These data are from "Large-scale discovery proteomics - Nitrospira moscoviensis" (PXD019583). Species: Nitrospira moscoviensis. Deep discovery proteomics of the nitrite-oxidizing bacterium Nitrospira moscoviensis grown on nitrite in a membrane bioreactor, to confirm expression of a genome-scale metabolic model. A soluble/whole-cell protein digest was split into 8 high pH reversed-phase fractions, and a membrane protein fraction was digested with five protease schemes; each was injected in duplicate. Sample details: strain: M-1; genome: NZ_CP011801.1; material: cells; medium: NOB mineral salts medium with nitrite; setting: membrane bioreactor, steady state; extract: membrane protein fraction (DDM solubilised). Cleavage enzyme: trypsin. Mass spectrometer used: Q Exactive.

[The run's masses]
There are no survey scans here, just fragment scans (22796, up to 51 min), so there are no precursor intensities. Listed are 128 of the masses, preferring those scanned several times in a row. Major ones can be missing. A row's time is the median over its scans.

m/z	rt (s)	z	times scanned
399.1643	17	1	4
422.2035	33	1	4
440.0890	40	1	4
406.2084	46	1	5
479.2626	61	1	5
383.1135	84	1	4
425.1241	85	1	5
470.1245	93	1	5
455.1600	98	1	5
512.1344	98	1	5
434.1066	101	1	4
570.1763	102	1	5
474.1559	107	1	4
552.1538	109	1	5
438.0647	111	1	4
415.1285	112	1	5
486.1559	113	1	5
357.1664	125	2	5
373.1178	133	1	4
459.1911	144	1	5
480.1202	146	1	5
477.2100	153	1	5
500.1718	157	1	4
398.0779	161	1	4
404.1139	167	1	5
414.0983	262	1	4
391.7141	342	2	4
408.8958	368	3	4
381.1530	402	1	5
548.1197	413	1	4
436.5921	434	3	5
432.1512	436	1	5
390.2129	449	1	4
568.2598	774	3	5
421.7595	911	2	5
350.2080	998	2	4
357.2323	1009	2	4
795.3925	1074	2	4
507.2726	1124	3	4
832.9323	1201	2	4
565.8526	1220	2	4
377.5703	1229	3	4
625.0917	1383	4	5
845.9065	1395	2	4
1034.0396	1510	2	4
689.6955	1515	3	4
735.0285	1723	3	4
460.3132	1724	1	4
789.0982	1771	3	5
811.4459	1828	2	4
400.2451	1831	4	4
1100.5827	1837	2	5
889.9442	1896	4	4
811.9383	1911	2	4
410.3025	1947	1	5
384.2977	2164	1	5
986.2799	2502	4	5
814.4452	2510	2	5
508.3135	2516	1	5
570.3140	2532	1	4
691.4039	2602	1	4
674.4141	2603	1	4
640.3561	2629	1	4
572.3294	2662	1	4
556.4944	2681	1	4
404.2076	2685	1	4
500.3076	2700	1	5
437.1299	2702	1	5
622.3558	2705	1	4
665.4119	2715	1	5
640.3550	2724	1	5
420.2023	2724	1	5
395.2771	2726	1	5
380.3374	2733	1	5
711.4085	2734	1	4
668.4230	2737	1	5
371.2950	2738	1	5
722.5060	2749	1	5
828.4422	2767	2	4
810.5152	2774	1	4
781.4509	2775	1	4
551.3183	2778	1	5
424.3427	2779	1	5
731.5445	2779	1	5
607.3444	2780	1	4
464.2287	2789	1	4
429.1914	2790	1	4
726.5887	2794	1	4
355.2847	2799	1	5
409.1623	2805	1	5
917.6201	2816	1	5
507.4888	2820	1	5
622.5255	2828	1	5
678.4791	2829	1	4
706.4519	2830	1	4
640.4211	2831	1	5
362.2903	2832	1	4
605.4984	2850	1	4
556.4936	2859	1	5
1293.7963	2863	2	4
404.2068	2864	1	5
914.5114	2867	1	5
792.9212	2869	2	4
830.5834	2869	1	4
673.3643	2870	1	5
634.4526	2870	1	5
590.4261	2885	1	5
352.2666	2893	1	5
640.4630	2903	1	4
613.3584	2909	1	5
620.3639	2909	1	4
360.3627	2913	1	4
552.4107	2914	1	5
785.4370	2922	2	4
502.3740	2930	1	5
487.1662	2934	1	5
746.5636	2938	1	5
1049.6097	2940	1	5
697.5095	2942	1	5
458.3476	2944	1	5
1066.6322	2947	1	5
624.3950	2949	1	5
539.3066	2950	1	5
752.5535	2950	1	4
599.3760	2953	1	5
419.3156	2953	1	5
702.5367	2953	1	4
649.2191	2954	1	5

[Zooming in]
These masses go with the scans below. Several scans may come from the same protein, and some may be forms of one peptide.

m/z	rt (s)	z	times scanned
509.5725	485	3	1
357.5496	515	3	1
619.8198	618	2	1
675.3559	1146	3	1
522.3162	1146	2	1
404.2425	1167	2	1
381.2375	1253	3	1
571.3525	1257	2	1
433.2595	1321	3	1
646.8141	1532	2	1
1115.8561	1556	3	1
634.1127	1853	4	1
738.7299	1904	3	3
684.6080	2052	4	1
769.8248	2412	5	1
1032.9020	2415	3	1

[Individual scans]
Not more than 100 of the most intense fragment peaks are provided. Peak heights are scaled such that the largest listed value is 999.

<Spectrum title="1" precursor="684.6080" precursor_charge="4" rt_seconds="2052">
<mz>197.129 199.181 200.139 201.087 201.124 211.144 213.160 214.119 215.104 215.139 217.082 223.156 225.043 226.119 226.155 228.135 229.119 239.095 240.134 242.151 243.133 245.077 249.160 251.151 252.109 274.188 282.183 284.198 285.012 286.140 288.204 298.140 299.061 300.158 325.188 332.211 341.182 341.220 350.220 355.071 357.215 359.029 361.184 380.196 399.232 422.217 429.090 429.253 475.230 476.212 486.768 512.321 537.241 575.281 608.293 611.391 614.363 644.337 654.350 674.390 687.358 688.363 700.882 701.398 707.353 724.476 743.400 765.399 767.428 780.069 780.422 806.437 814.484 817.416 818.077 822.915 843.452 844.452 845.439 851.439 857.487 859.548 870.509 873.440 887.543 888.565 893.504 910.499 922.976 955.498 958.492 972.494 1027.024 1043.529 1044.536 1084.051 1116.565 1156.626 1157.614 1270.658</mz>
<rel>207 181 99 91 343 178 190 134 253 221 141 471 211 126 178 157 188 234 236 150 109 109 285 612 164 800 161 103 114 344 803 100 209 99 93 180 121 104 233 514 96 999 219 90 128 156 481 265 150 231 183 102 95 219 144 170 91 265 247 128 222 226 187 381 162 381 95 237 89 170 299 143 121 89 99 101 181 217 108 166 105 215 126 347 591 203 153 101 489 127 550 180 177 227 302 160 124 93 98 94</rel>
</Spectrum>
Candidates, best first:
1. ALVDAVNHAVTDELSVEDRLNAEVR (99%)
Annotated peaks: 274.19 (y2) | 284.20 (b3) | 286.14 (int. VDA) | 300.16 (int. AEV) | 422.22 (int. AVNH) | 429.25 (y7^2+) | 486.77 (y8^2+) | 644.34 (y11^2+) | 700.88 (y12^2+) | 701.40 (y6) | 765.40 (y13^2+) | 818.08 (y22^3+) | 822.92 (y14^2+) | 873.44 (y15^2+) | 922.98 (y16^2+) | 955.50 (y8-NH3) | 958.49 (y17^2+) | 1027.02 (y18^2+) | 1084.05 (y19^2+)

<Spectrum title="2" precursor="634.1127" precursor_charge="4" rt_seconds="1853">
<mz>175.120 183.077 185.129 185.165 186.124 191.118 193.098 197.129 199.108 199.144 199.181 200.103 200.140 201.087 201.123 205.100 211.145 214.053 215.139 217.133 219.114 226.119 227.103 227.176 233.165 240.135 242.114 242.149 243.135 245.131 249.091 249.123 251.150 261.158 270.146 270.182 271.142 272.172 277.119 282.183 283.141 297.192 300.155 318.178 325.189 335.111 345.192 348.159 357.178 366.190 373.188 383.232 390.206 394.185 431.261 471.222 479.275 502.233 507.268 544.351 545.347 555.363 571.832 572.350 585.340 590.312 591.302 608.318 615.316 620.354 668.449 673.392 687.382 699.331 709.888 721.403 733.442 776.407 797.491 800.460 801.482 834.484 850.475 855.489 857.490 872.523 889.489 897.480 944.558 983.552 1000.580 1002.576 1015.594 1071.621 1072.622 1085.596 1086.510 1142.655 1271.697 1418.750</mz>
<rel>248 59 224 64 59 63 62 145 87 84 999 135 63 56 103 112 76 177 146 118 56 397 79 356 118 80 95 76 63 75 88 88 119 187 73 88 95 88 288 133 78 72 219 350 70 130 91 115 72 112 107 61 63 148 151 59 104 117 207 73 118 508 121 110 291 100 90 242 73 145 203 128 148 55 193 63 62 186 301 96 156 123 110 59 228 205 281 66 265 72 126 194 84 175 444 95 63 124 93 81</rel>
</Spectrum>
Candidates, best first:
1. LLAANHLTPAIFEAAQAKEILGNK (99%)
Annotated peaks: 199.18 (a2) | 227.18 (b2) | 261.16 (y2) | 270.15 (int. TPA) | 271.14 (int. AAQ) | 282.18 (int. PAI) | 318.18 (y3) | 348.16 (int. FEA) | 383.23 (int. LTPA) | 390.21 (int. IFE) | 394.19 (int. AANH) | 431.26 (y4) | 544.35 (y5) | 571.83 (y11^2+) | 620.35 (b6) | 673.39 (y6) | 687.38 (b13-H2O^2+) | 709.89 (y13^2+) | 733.44 (b7) | 801.48 (y7) | 834.48 (b8) | 850.48 (y16^2+) | 855.49 (y8-NH3) | 872.52 (y8) | 983.55 (y9-NH3) | 1000.58 (y9) | 1002.58 (b10) | 1071.62 (y10) | 1142.66 (y11) | 1271.70 (y12)

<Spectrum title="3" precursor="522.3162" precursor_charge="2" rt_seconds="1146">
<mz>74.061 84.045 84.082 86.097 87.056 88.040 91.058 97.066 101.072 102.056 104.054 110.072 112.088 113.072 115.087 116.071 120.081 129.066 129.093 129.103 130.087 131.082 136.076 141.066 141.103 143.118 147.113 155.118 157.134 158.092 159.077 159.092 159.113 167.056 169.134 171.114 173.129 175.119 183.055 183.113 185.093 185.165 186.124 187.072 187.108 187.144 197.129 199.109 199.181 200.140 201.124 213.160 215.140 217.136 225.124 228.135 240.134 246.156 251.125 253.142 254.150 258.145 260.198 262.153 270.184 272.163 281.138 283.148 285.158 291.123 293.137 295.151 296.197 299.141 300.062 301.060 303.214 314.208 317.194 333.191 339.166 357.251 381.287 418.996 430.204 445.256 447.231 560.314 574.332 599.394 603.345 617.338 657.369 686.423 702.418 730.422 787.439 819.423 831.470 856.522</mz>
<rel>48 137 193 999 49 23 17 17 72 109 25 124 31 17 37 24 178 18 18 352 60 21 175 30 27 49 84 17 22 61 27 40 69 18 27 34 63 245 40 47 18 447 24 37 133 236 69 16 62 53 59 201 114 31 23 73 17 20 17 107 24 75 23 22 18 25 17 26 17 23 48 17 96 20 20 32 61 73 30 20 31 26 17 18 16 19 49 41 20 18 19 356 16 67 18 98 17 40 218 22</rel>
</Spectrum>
Candidates, best first:
1. LVTIGLNASR (99%)
Annotated peaks: 74.06 (imm. T) | 86.10 (imm. L/I) | 87.06 (imm. N) | 112.09 (imm. R-NH3) | 131.08 (int. AS-CO) | 141.07 (int. AS-H2O) | 143.12 (int. IG-CO) | 158.09 (y1-NH3) | 159.08 (int. AS) | 171.11 (int. IG) | 173.13 (int. VT-CO) | 175.12 (y1) | 183.11 (int. VT-H2O) | 185.17 (a2) | 187.14 (int. TI-CO) | 197.13 (int. TI-H2O) | 200.14 (int. LN-CO) | 201.12 (int. VT) | 213.16 (b2) | 215.14 (int. TI) | 228.14 (int. LN) | 254.15 (int. TIG-H2O) | 262.15 (y2) | 272.16 (int. TIG) | 285.16 (int. GLN) | 296.20 (b3-H2O) | 314.21 (b3) | 333.19 (y3) | 430.20 (y4-NH3) | 447.23 (y4) | 560.31 (y5) | 617.34 (y6) | 730.42 (y7) | 831.47 (y8)

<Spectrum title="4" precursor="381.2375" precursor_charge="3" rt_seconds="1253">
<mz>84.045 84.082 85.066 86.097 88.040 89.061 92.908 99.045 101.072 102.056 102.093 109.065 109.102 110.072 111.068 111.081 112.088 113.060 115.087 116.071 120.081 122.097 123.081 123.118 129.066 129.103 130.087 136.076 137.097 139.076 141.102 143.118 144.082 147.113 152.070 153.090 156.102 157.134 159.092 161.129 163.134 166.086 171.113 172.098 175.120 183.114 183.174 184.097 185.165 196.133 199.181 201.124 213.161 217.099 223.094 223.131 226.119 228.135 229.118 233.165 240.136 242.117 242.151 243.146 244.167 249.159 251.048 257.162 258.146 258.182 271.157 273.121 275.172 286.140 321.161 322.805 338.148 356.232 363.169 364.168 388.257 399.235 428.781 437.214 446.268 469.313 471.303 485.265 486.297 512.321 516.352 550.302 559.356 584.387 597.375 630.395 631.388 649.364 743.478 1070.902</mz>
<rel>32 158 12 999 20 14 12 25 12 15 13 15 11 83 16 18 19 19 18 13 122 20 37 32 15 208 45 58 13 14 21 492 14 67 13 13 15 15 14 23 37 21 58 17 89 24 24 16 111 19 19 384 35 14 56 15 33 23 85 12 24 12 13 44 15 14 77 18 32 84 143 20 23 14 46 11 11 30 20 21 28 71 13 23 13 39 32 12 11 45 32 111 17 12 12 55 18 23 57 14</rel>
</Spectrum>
Candidates, best first:
1. GLDILNKIQK (99%)
Annotated peaks: 84.05 (imm. Q-NH3) | 84.08 (imm. K-NH3) | 86.10 (imm. L/I) | 88.04 (imm. D) | 101.07 (imm. Q) | 129.10 (y1-H2O) | 130.09 (y1-NH3) | 143.12 (a2) | 147.11 (y1) | 171.11 (b2) | 257.16 (y2-H2O) | 258.15 (a3) | 275.17 (y2) | 286.14 (b3) | 356.23 (int. LNK) | 388.26 (y3) | 428.78 (y7^2+) | 469.31 (int. ILNK) | 486.30 (y8^2+) | 516.35 (y4) | 630.40 (y5) | 743.48 (y6)

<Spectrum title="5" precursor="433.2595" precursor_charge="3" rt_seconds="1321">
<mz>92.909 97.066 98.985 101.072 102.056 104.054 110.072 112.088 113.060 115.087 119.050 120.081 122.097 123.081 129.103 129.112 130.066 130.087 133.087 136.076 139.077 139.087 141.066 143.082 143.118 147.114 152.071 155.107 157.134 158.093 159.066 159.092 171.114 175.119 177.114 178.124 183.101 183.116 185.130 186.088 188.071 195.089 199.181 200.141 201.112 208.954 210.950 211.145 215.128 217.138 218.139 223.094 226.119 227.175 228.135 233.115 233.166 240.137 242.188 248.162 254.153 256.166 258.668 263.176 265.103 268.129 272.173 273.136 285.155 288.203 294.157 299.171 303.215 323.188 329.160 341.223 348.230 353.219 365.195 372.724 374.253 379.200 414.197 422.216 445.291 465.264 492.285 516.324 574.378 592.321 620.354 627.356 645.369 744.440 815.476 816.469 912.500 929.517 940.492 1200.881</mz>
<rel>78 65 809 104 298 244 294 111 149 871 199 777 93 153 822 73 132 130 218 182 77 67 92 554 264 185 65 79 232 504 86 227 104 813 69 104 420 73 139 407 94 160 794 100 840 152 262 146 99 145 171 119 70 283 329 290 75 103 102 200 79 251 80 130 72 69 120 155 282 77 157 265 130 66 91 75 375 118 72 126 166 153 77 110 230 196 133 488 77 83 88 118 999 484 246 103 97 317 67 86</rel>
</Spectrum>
Candidates, best first:
1. AALINAVEAAAKR (99%)
Annotated peaks: 102.06 (imm. E) | 112.09 (imm. R-NH3) | 115.09 (a2) | 143.08 (b2) | 158.09 (y1-NH3) | 175.12 (y1) | 256.17 (b3) | 258.67 (y5^2+) | 285.16 (int. NAV) | 299.17 (int. INA) | 303.22 (y2) | 323.19 (y6^2+) | 372.72 (y7^2+) | 374.25 (y3) | 414.20 (int. NAVE) | 445.29 (y4) | 465.26 (y9^2+) | 516.32 (y5) | 627.36 (y6-H2O) | 645.37 (y6) | 744.44 (y7) | 815.48 (y8) | 912.50 (y9-NH3) | 929.52 (y9)

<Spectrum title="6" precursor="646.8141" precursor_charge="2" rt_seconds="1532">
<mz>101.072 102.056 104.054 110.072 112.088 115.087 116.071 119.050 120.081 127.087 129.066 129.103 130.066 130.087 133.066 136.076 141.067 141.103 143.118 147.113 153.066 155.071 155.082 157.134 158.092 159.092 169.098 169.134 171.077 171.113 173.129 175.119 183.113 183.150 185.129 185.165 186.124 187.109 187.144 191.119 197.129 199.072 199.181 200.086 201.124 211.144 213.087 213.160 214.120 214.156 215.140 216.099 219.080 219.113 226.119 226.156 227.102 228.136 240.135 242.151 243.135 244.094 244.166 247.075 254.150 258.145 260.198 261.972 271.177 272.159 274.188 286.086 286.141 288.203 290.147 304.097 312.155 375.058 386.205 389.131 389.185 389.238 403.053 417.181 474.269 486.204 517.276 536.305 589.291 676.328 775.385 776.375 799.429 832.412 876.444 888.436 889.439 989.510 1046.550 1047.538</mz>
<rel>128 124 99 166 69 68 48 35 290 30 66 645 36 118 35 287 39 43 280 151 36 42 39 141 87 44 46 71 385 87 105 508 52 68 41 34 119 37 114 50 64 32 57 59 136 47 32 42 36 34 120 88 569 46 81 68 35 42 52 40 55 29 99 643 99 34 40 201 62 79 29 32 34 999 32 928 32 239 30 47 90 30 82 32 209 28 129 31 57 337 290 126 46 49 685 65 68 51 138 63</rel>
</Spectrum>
Candidates, best first:
1. DMGITVSDADLR (99%)
Annotated peaks: 104.05 (imm. M) | 112.09 (imm. R-NH3) | 143.12 (int. GI-CO) | 158.09 (y1-NH3) | 169.10 (int. VS-H2O) | 171.11 (int. GI) | 173.13 (int. TV-CO) | 175.12 (y1) | 183.11 (int. TV-H2O) | 187.11 (int. VS) | 187.14 (int. IT-CO) | 197.13 (int. IT-H2O) | 201.12 (int. TV) | 215.14 (int. IT) | 219.08 (a2) | 247.08 (b2) | 254.15 (int. GIT-H2O) | 271.18 (y2-NH3) | 272.16 (int. GIT) | 286.09 (b3-H2O) | 288.20 (y2) | 304.10 (b3) | 386.21 (y3-NH3) | 389.13 (int. SDAD) | 389.19 (a4) | 417.18 (b4) | 474.27 (y4) | 589.29 (y5) | 676.33 (y6) | 876.44 (y8) | 1046.55 (y10)

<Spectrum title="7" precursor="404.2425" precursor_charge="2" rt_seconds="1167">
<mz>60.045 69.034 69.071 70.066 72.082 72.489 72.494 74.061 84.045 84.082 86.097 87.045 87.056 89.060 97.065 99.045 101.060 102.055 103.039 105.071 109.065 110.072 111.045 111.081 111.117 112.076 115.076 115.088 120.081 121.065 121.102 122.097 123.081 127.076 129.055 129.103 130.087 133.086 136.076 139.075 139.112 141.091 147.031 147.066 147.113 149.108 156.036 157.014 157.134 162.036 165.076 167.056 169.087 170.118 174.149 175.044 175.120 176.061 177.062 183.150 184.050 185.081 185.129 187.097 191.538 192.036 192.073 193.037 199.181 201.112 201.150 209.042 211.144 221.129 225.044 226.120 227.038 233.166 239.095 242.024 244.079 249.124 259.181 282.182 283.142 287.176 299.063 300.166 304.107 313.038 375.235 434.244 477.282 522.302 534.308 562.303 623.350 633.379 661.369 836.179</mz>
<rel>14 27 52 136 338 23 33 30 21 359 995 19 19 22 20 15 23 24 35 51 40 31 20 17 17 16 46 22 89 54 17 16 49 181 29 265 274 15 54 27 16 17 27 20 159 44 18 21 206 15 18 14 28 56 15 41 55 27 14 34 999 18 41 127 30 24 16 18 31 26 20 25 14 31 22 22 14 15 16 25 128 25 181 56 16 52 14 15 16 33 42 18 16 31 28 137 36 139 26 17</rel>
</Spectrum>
Candidates, best first: no reliable match

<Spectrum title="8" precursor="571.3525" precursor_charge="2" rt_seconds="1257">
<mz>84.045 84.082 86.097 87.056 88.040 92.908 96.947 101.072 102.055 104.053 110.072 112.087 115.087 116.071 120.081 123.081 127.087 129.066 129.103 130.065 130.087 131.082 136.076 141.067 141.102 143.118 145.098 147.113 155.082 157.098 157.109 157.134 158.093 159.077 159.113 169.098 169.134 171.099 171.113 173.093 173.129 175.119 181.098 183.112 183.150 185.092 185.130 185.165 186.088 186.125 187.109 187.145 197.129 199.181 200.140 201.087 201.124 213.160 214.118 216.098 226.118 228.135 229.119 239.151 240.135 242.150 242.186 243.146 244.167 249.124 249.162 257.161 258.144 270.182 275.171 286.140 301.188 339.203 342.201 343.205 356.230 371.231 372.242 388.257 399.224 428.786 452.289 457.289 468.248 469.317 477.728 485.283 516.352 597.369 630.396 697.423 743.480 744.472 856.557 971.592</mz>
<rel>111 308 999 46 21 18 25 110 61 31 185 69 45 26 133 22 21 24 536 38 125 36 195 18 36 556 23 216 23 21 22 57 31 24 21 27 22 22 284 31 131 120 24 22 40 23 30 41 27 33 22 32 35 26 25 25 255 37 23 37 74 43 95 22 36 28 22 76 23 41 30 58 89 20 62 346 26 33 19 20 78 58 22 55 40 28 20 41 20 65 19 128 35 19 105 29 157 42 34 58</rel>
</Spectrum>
The same neutral mass as scan 4, in a different charge state and at about the same time. The peaks in common include scan 4's b3, y1, y2, y3, y4, y5, y6 and y7^2+.
Candidates, best first:
1. GLDILNKIQK (99%)
Annotated peaks: 84.05 (imm. Q-NH3) | 84.08 (imm. K-NH3) | 86.10 (imm. L/I) | 87.06 (imm. N) | 88.04 (imm. D) | 101.07 (imm. Q) | 129.10 (y1-H2O) | 130.09 (y1-NH3) | 143.12 (a2) | 147.11 (y1) | 171.11 (b2) | 200.14 (int. LN-CO) | 201.12 (int. LD-CO) | 228.14 (int. LN) | 229.12 (int. LD) | 242.15 (int. IQ) | 242.19 (int. KI) | 243.15 (int. NK) | 257.16 (y2-H2O) | 258.14 (a3) | 275.17 (y2) | 286.14 (b3) | 342.20 (int. LDI) | 356.23 (int. LNK) | 371.23 (y3-NH3) | 372.24 (y6^2+) | 388.26 (y3) | 399.22 (b4) | 428.79 (y7^2+) | 469.32 (int. ILNK) | 516.35 (y4) | 630.40 (y5) | 743.48 (y6) | 856.56 (y7) | 971.59 (y8)

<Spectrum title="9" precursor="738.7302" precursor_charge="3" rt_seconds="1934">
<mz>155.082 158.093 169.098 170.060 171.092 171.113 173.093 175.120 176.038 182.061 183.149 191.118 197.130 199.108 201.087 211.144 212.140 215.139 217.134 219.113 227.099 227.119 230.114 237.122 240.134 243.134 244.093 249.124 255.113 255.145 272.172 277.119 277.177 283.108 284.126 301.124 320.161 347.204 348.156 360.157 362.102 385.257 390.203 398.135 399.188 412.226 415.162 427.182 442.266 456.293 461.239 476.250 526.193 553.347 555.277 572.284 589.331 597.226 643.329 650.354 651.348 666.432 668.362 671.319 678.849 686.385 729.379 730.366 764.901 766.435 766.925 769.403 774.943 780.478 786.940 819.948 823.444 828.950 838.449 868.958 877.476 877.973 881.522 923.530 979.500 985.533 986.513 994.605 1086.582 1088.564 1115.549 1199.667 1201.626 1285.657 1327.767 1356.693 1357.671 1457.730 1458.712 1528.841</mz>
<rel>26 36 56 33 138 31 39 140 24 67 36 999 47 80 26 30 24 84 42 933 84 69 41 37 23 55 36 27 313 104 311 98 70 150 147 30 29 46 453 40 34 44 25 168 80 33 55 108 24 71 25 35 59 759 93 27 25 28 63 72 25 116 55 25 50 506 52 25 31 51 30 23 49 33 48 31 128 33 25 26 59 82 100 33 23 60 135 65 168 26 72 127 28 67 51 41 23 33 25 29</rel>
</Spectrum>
Candidates, best first: not identified

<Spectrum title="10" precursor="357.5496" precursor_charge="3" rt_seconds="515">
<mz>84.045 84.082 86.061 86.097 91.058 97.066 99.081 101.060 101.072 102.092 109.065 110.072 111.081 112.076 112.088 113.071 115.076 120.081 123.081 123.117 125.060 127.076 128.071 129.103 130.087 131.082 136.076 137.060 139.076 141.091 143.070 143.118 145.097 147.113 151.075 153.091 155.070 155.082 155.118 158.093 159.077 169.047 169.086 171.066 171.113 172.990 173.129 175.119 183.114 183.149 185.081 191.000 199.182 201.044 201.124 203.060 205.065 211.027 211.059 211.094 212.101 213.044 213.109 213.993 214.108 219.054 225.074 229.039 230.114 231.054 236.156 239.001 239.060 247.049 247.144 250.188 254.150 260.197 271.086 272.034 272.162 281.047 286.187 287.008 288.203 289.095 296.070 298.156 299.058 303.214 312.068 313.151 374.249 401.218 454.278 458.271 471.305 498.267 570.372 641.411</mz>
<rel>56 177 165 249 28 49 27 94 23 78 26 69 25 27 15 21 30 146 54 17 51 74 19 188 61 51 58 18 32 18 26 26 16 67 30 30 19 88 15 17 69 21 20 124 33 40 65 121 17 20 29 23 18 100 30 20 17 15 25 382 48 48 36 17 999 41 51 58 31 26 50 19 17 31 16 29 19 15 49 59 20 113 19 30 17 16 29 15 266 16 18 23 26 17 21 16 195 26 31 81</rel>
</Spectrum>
Candidates, best first:
1. TGATVAVPAKR (90%)
Annotated peaks: 84.08 (imm. K-NH3) | 112.09 (imm. R-NH3) | 131.08 (a2) | 158.09 (y1-NH3) | 159.08 (b2) | 175.12 (y1) | 212.10 (b3-H2O) | 230.11 (b3) | 236.16 (y4^2+) | 286.19 (y2-NH3) | 303.21 (y2) | 313.15 (b4-H2O) | 374.25 (y3) | 454.28 (y4-NH3) | 471.31 (y4) | 570.37 (y5) | 641.41 (y6)

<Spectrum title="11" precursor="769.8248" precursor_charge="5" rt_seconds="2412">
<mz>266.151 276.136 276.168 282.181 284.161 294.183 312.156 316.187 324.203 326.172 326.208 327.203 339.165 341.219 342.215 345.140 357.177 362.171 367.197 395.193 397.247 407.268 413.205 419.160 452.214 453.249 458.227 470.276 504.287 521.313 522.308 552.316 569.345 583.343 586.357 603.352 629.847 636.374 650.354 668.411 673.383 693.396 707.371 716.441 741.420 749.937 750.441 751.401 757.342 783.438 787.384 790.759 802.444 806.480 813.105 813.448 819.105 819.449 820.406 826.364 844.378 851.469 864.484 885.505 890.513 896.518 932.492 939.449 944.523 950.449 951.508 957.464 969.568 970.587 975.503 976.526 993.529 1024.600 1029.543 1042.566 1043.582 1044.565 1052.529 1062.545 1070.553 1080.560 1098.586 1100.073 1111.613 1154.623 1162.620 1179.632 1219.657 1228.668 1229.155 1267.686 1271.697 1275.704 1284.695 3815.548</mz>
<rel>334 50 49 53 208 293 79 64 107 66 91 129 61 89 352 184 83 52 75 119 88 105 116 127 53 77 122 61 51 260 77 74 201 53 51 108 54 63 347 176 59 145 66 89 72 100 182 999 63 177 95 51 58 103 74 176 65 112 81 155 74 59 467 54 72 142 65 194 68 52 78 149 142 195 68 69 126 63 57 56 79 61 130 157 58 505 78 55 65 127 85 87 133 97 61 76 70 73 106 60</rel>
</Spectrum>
Candidates, best first: unassigned

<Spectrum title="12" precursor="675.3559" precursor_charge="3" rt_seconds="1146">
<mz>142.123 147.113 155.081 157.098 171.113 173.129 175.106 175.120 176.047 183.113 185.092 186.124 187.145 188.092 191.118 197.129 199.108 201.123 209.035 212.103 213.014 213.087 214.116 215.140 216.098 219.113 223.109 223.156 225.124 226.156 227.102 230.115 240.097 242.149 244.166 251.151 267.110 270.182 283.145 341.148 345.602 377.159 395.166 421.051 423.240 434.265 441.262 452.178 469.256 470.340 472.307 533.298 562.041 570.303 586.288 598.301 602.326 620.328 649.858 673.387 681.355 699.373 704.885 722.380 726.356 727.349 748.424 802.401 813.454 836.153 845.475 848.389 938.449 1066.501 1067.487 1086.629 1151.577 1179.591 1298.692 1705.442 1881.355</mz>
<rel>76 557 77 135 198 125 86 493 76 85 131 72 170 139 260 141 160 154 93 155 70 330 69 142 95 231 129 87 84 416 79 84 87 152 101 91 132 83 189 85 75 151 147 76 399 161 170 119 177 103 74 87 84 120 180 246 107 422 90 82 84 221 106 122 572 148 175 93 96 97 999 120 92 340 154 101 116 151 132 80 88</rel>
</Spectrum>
Candidates, best first:
1. FALHEQPDAGLPKGESSLK (99%)
Annotated peaks: 147.11 (y1) | 171.11 (int. GL) | 173.13 (int. SL-CO) | 183.11 (int. SL-H2O) | 185.09 (int. PD-CO) | 186.12 (int. KG) | 191.12 (a2) | 201.12 (int. SL) | 213.09 (int. PD) | 219.11 (b2) | 223.16 (int. LH-CO) | 226.16 (int. PK) | 242.15 (int. AGL) | 251.15 (int. LH) | 267.11 (int. HE) | 341.15 (int. QPD) | 377.16 (int. HEQ-H2O) | 395.17 (int. HEQ) | 423.24 (y8^2+) | 434.27 (y4) | 441.26 (a4) | 469.26 (b4) | 570.30 (a5) | 586.29 (int. PKGESS) | 598.30 (b5) | 602.33 (y6-H2O) | 620.33 (y6) | 649.86 (y13^2+) | 704.89 (y14-H2O^2+) | 722.38 (b14-H2O^2+) | 726.36 (b6) | 748.42 (y7) | 845.48 (y8) | 938.45 (b8) | 1066.50 (b10) | 1086.63 (y11) | 1179.59 (b11) | 1298.69 (y13)

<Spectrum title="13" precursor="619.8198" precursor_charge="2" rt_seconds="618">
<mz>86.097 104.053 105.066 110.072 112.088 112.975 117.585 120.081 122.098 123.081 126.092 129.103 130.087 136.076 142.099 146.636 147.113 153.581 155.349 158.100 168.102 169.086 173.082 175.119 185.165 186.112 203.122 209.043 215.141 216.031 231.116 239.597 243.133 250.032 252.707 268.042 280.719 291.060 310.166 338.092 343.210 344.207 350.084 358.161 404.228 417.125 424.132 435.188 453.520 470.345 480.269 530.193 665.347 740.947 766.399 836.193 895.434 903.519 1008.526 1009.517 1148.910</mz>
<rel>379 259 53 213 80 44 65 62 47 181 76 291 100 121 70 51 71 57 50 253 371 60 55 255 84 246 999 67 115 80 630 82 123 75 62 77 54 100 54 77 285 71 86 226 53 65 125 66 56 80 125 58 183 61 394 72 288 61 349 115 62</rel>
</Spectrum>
Candidates, best first:
1. MVLETGQHPAR (99%)
Annotated peaks: 86.10 (imm. L/I) | 104.05 (imm. M) | 110.07 (imm. H) | 112.09 (imm. R-NH3) | 175.12 (y1) | 203.12 (a2) | 215.14 (int. LE-CO) | 231.12 (b2) | 243.13 (int. LE) | 343.21 (y3) | 344.21 (b3) | 480.27 (y4) | 665.35 (y6) | 766.40 (y7) | 895.43 (y8) | 1008.53 (y9)

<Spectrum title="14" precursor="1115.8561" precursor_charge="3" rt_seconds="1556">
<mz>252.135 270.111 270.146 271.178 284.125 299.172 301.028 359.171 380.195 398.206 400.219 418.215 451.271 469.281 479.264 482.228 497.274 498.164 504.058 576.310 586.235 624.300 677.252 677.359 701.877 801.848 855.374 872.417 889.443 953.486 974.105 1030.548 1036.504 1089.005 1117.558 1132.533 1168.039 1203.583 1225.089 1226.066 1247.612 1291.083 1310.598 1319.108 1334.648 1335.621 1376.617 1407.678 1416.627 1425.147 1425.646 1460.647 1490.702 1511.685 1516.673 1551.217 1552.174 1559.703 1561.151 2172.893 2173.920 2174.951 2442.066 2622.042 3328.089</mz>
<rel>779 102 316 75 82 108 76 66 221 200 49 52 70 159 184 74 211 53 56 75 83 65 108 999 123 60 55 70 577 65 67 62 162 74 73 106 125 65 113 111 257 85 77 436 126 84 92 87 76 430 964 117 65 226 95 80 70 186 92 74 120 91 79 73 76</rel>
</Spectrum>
Candidates, best first: no peptide assigned

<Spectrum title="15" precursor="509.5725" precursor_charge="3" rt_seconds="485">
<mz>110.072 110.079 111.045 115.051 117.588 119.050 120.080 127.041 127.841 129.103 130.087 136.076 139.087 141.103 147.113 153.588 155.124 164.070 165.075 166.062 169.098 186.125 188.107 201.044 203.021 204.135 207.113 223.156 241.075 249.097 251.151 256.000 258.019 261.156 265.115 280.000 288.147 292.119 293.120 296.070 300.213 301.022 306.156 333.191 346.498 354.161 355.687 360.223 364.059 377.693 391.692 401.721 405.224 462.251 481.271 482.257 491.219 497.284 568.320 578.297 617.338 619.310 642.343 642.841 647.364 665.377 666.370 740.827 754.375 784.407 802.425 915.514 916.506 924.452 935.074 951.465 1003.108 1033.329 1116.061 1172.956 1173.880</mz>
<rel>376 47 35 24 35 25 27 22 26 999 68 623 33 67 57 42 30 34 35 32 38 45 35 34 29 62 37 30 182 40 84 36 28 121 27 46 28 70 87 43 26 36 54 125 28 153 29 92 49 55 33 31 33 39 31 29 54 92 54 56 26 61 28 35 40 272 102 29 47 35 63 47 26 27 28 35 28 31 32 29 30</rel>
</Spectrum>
Candidates, best first: none found

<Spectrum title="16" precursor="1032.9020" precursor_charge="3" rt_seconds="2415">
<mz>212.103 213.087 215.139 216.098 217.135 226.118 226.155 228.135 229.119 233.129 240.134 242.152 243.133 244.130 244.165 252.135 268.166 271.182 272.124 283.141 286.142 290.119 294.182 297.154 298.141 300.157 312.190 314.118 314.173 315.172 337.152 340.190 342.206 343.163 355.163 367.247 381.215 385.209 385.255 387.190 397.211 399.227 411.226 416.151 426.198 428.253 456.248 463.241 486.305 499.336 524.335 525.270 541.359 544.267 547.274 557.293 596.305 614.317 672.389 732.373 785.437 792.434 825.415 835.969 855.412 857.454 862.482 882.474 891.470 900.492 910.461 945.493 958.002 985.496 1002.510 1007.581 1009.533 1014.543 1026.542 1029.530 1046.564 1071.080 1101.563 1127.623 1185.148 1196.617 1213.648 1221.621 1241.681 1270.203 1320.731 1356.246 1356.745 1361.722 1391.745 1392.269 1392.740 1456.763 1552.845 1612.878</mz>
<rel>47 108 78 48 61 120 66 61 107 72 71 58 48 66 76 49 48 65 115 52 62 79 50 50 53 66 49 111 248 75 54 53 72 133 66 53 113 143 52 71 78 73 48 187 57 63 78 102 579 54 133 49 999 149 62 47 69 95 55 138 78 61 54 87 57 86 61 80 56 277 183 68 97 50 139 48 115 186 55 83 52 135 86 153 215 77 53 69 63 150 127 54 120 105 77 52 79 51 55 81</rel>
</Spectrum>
Candidates, best first:
1. AIEAATGIDLIIDETPEAVIISGFDPLRR as its M+1 isotope (99%)
Annotated peaks: 226.12 (int. AAT-H2O) | 244.13 (int. AAT) | 271.18 (y4^2+) | 272.12 (int. EAA) | 286.14 (int. GID) | 298.14 (int. PEA) | 300.16 (int. EAV) | 314.17 (b3) | 342.21 (int. IDL) | 367.25 (int. PLR) | 385.21 (b4) | 387.19 (int. TGID) | 397.21 (int. PEAV) | 399.23 (int. GIDL) | 428.25 (a5) | 456.25 (b5) | 524.34 (y4-NH3) | 541.36 (y4) | 557.29 (b6) | 596.31 (b7-H2O) | 614.32 (b7) | 672.39 (y12^2+) | 785.44 (y14^2+) | 835.97 (y15^2+) | 891.47 (y16-H2O^2+) | 900.49 (y16^2+) | 958.00 (y17^2+) | 1014.54 (y18^2+) | 1026.54 (precursor-H2O^3+) | 1071.08 (y19^2+) | 1127.62 (y20^2+) | 1185.15 (y21^2+) | 1241.68 (y22^2+) | 1270.20 (y23^2+) | 1320.73 (y24^2+) | 1356.25 (y25^2+) | 1356.75 (y25^2+ iso1) | 1391.75 (y26^2+) | 1552.85 (y14-NH3)

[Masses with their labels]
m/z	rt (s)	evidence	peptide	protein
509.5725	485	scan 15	unlabelled	-
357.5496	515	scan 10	TGATVAVPAKR	ihfB
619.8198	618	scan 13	MVLETGQHPAR	proC
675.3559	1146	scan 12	FALHEQPDAGLPKGESSLK	TRAM domain-containing protein (A0A0K2GFY0)
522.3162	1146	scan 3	LVTIGLNASR	histidine kinase (A0A0K2G9B4)
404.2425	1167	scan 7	unlabelled	-
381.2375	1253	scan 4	GLDILNKIQK	TRAM domain-containing protein (A0A0K2GFY0)
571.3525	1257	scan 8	GLDILNKIQK	TRAM domain-containing protein (A0A0K2GFY0)
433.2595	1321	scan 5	AALINAVEAAAKR	proC
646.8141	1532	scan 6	DMGITVSDADLR	Putative Peptidyl-prolyl cis-trans isomerase D (A0A0K2G8J9)
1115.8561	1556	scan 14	unlabelled	-
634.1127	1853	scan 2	LLAANHLTPAIFEAAQAKEILGNK	Putative Peptidyl-prolyl cis-trans isomerase D (A0A0K2G8J9)
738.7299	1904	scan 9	unlabelled	-
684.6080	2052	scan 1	ALVDAVNHAVTDELSVEDRLNAEVR	DUF507 domain-containing protein (A0A0K2GA85)
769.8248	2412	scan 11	unlabelled	-
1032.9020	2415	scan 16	AIEAATGIDLIIDETPEAVIISGFDPLRR as its M+1 isotope	rny

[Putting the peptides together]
- Scans 2 and 6: 2 peptides of Putative Peptidyl-prolyl cis-trans isomerase D (NITMOv2_0866, A0A0K2G8J9). These scans cover residues 101-112 and 135-158 of its 232 residues.
- Scans 4, 8 and 12: 2 peptides of TRAM domain-containing protein (NITMOv2_3471, A0A0K2GFY0). These scans cover residues 118-136 and 189-198 of its 341 residues.
- Scans 5 and 13: 2 peptides of Pyrroline-5-carboxylate reductase (proC, A0A0K2G8X8). These scans cover residues 218-228 and 254-266 of its 272 residues.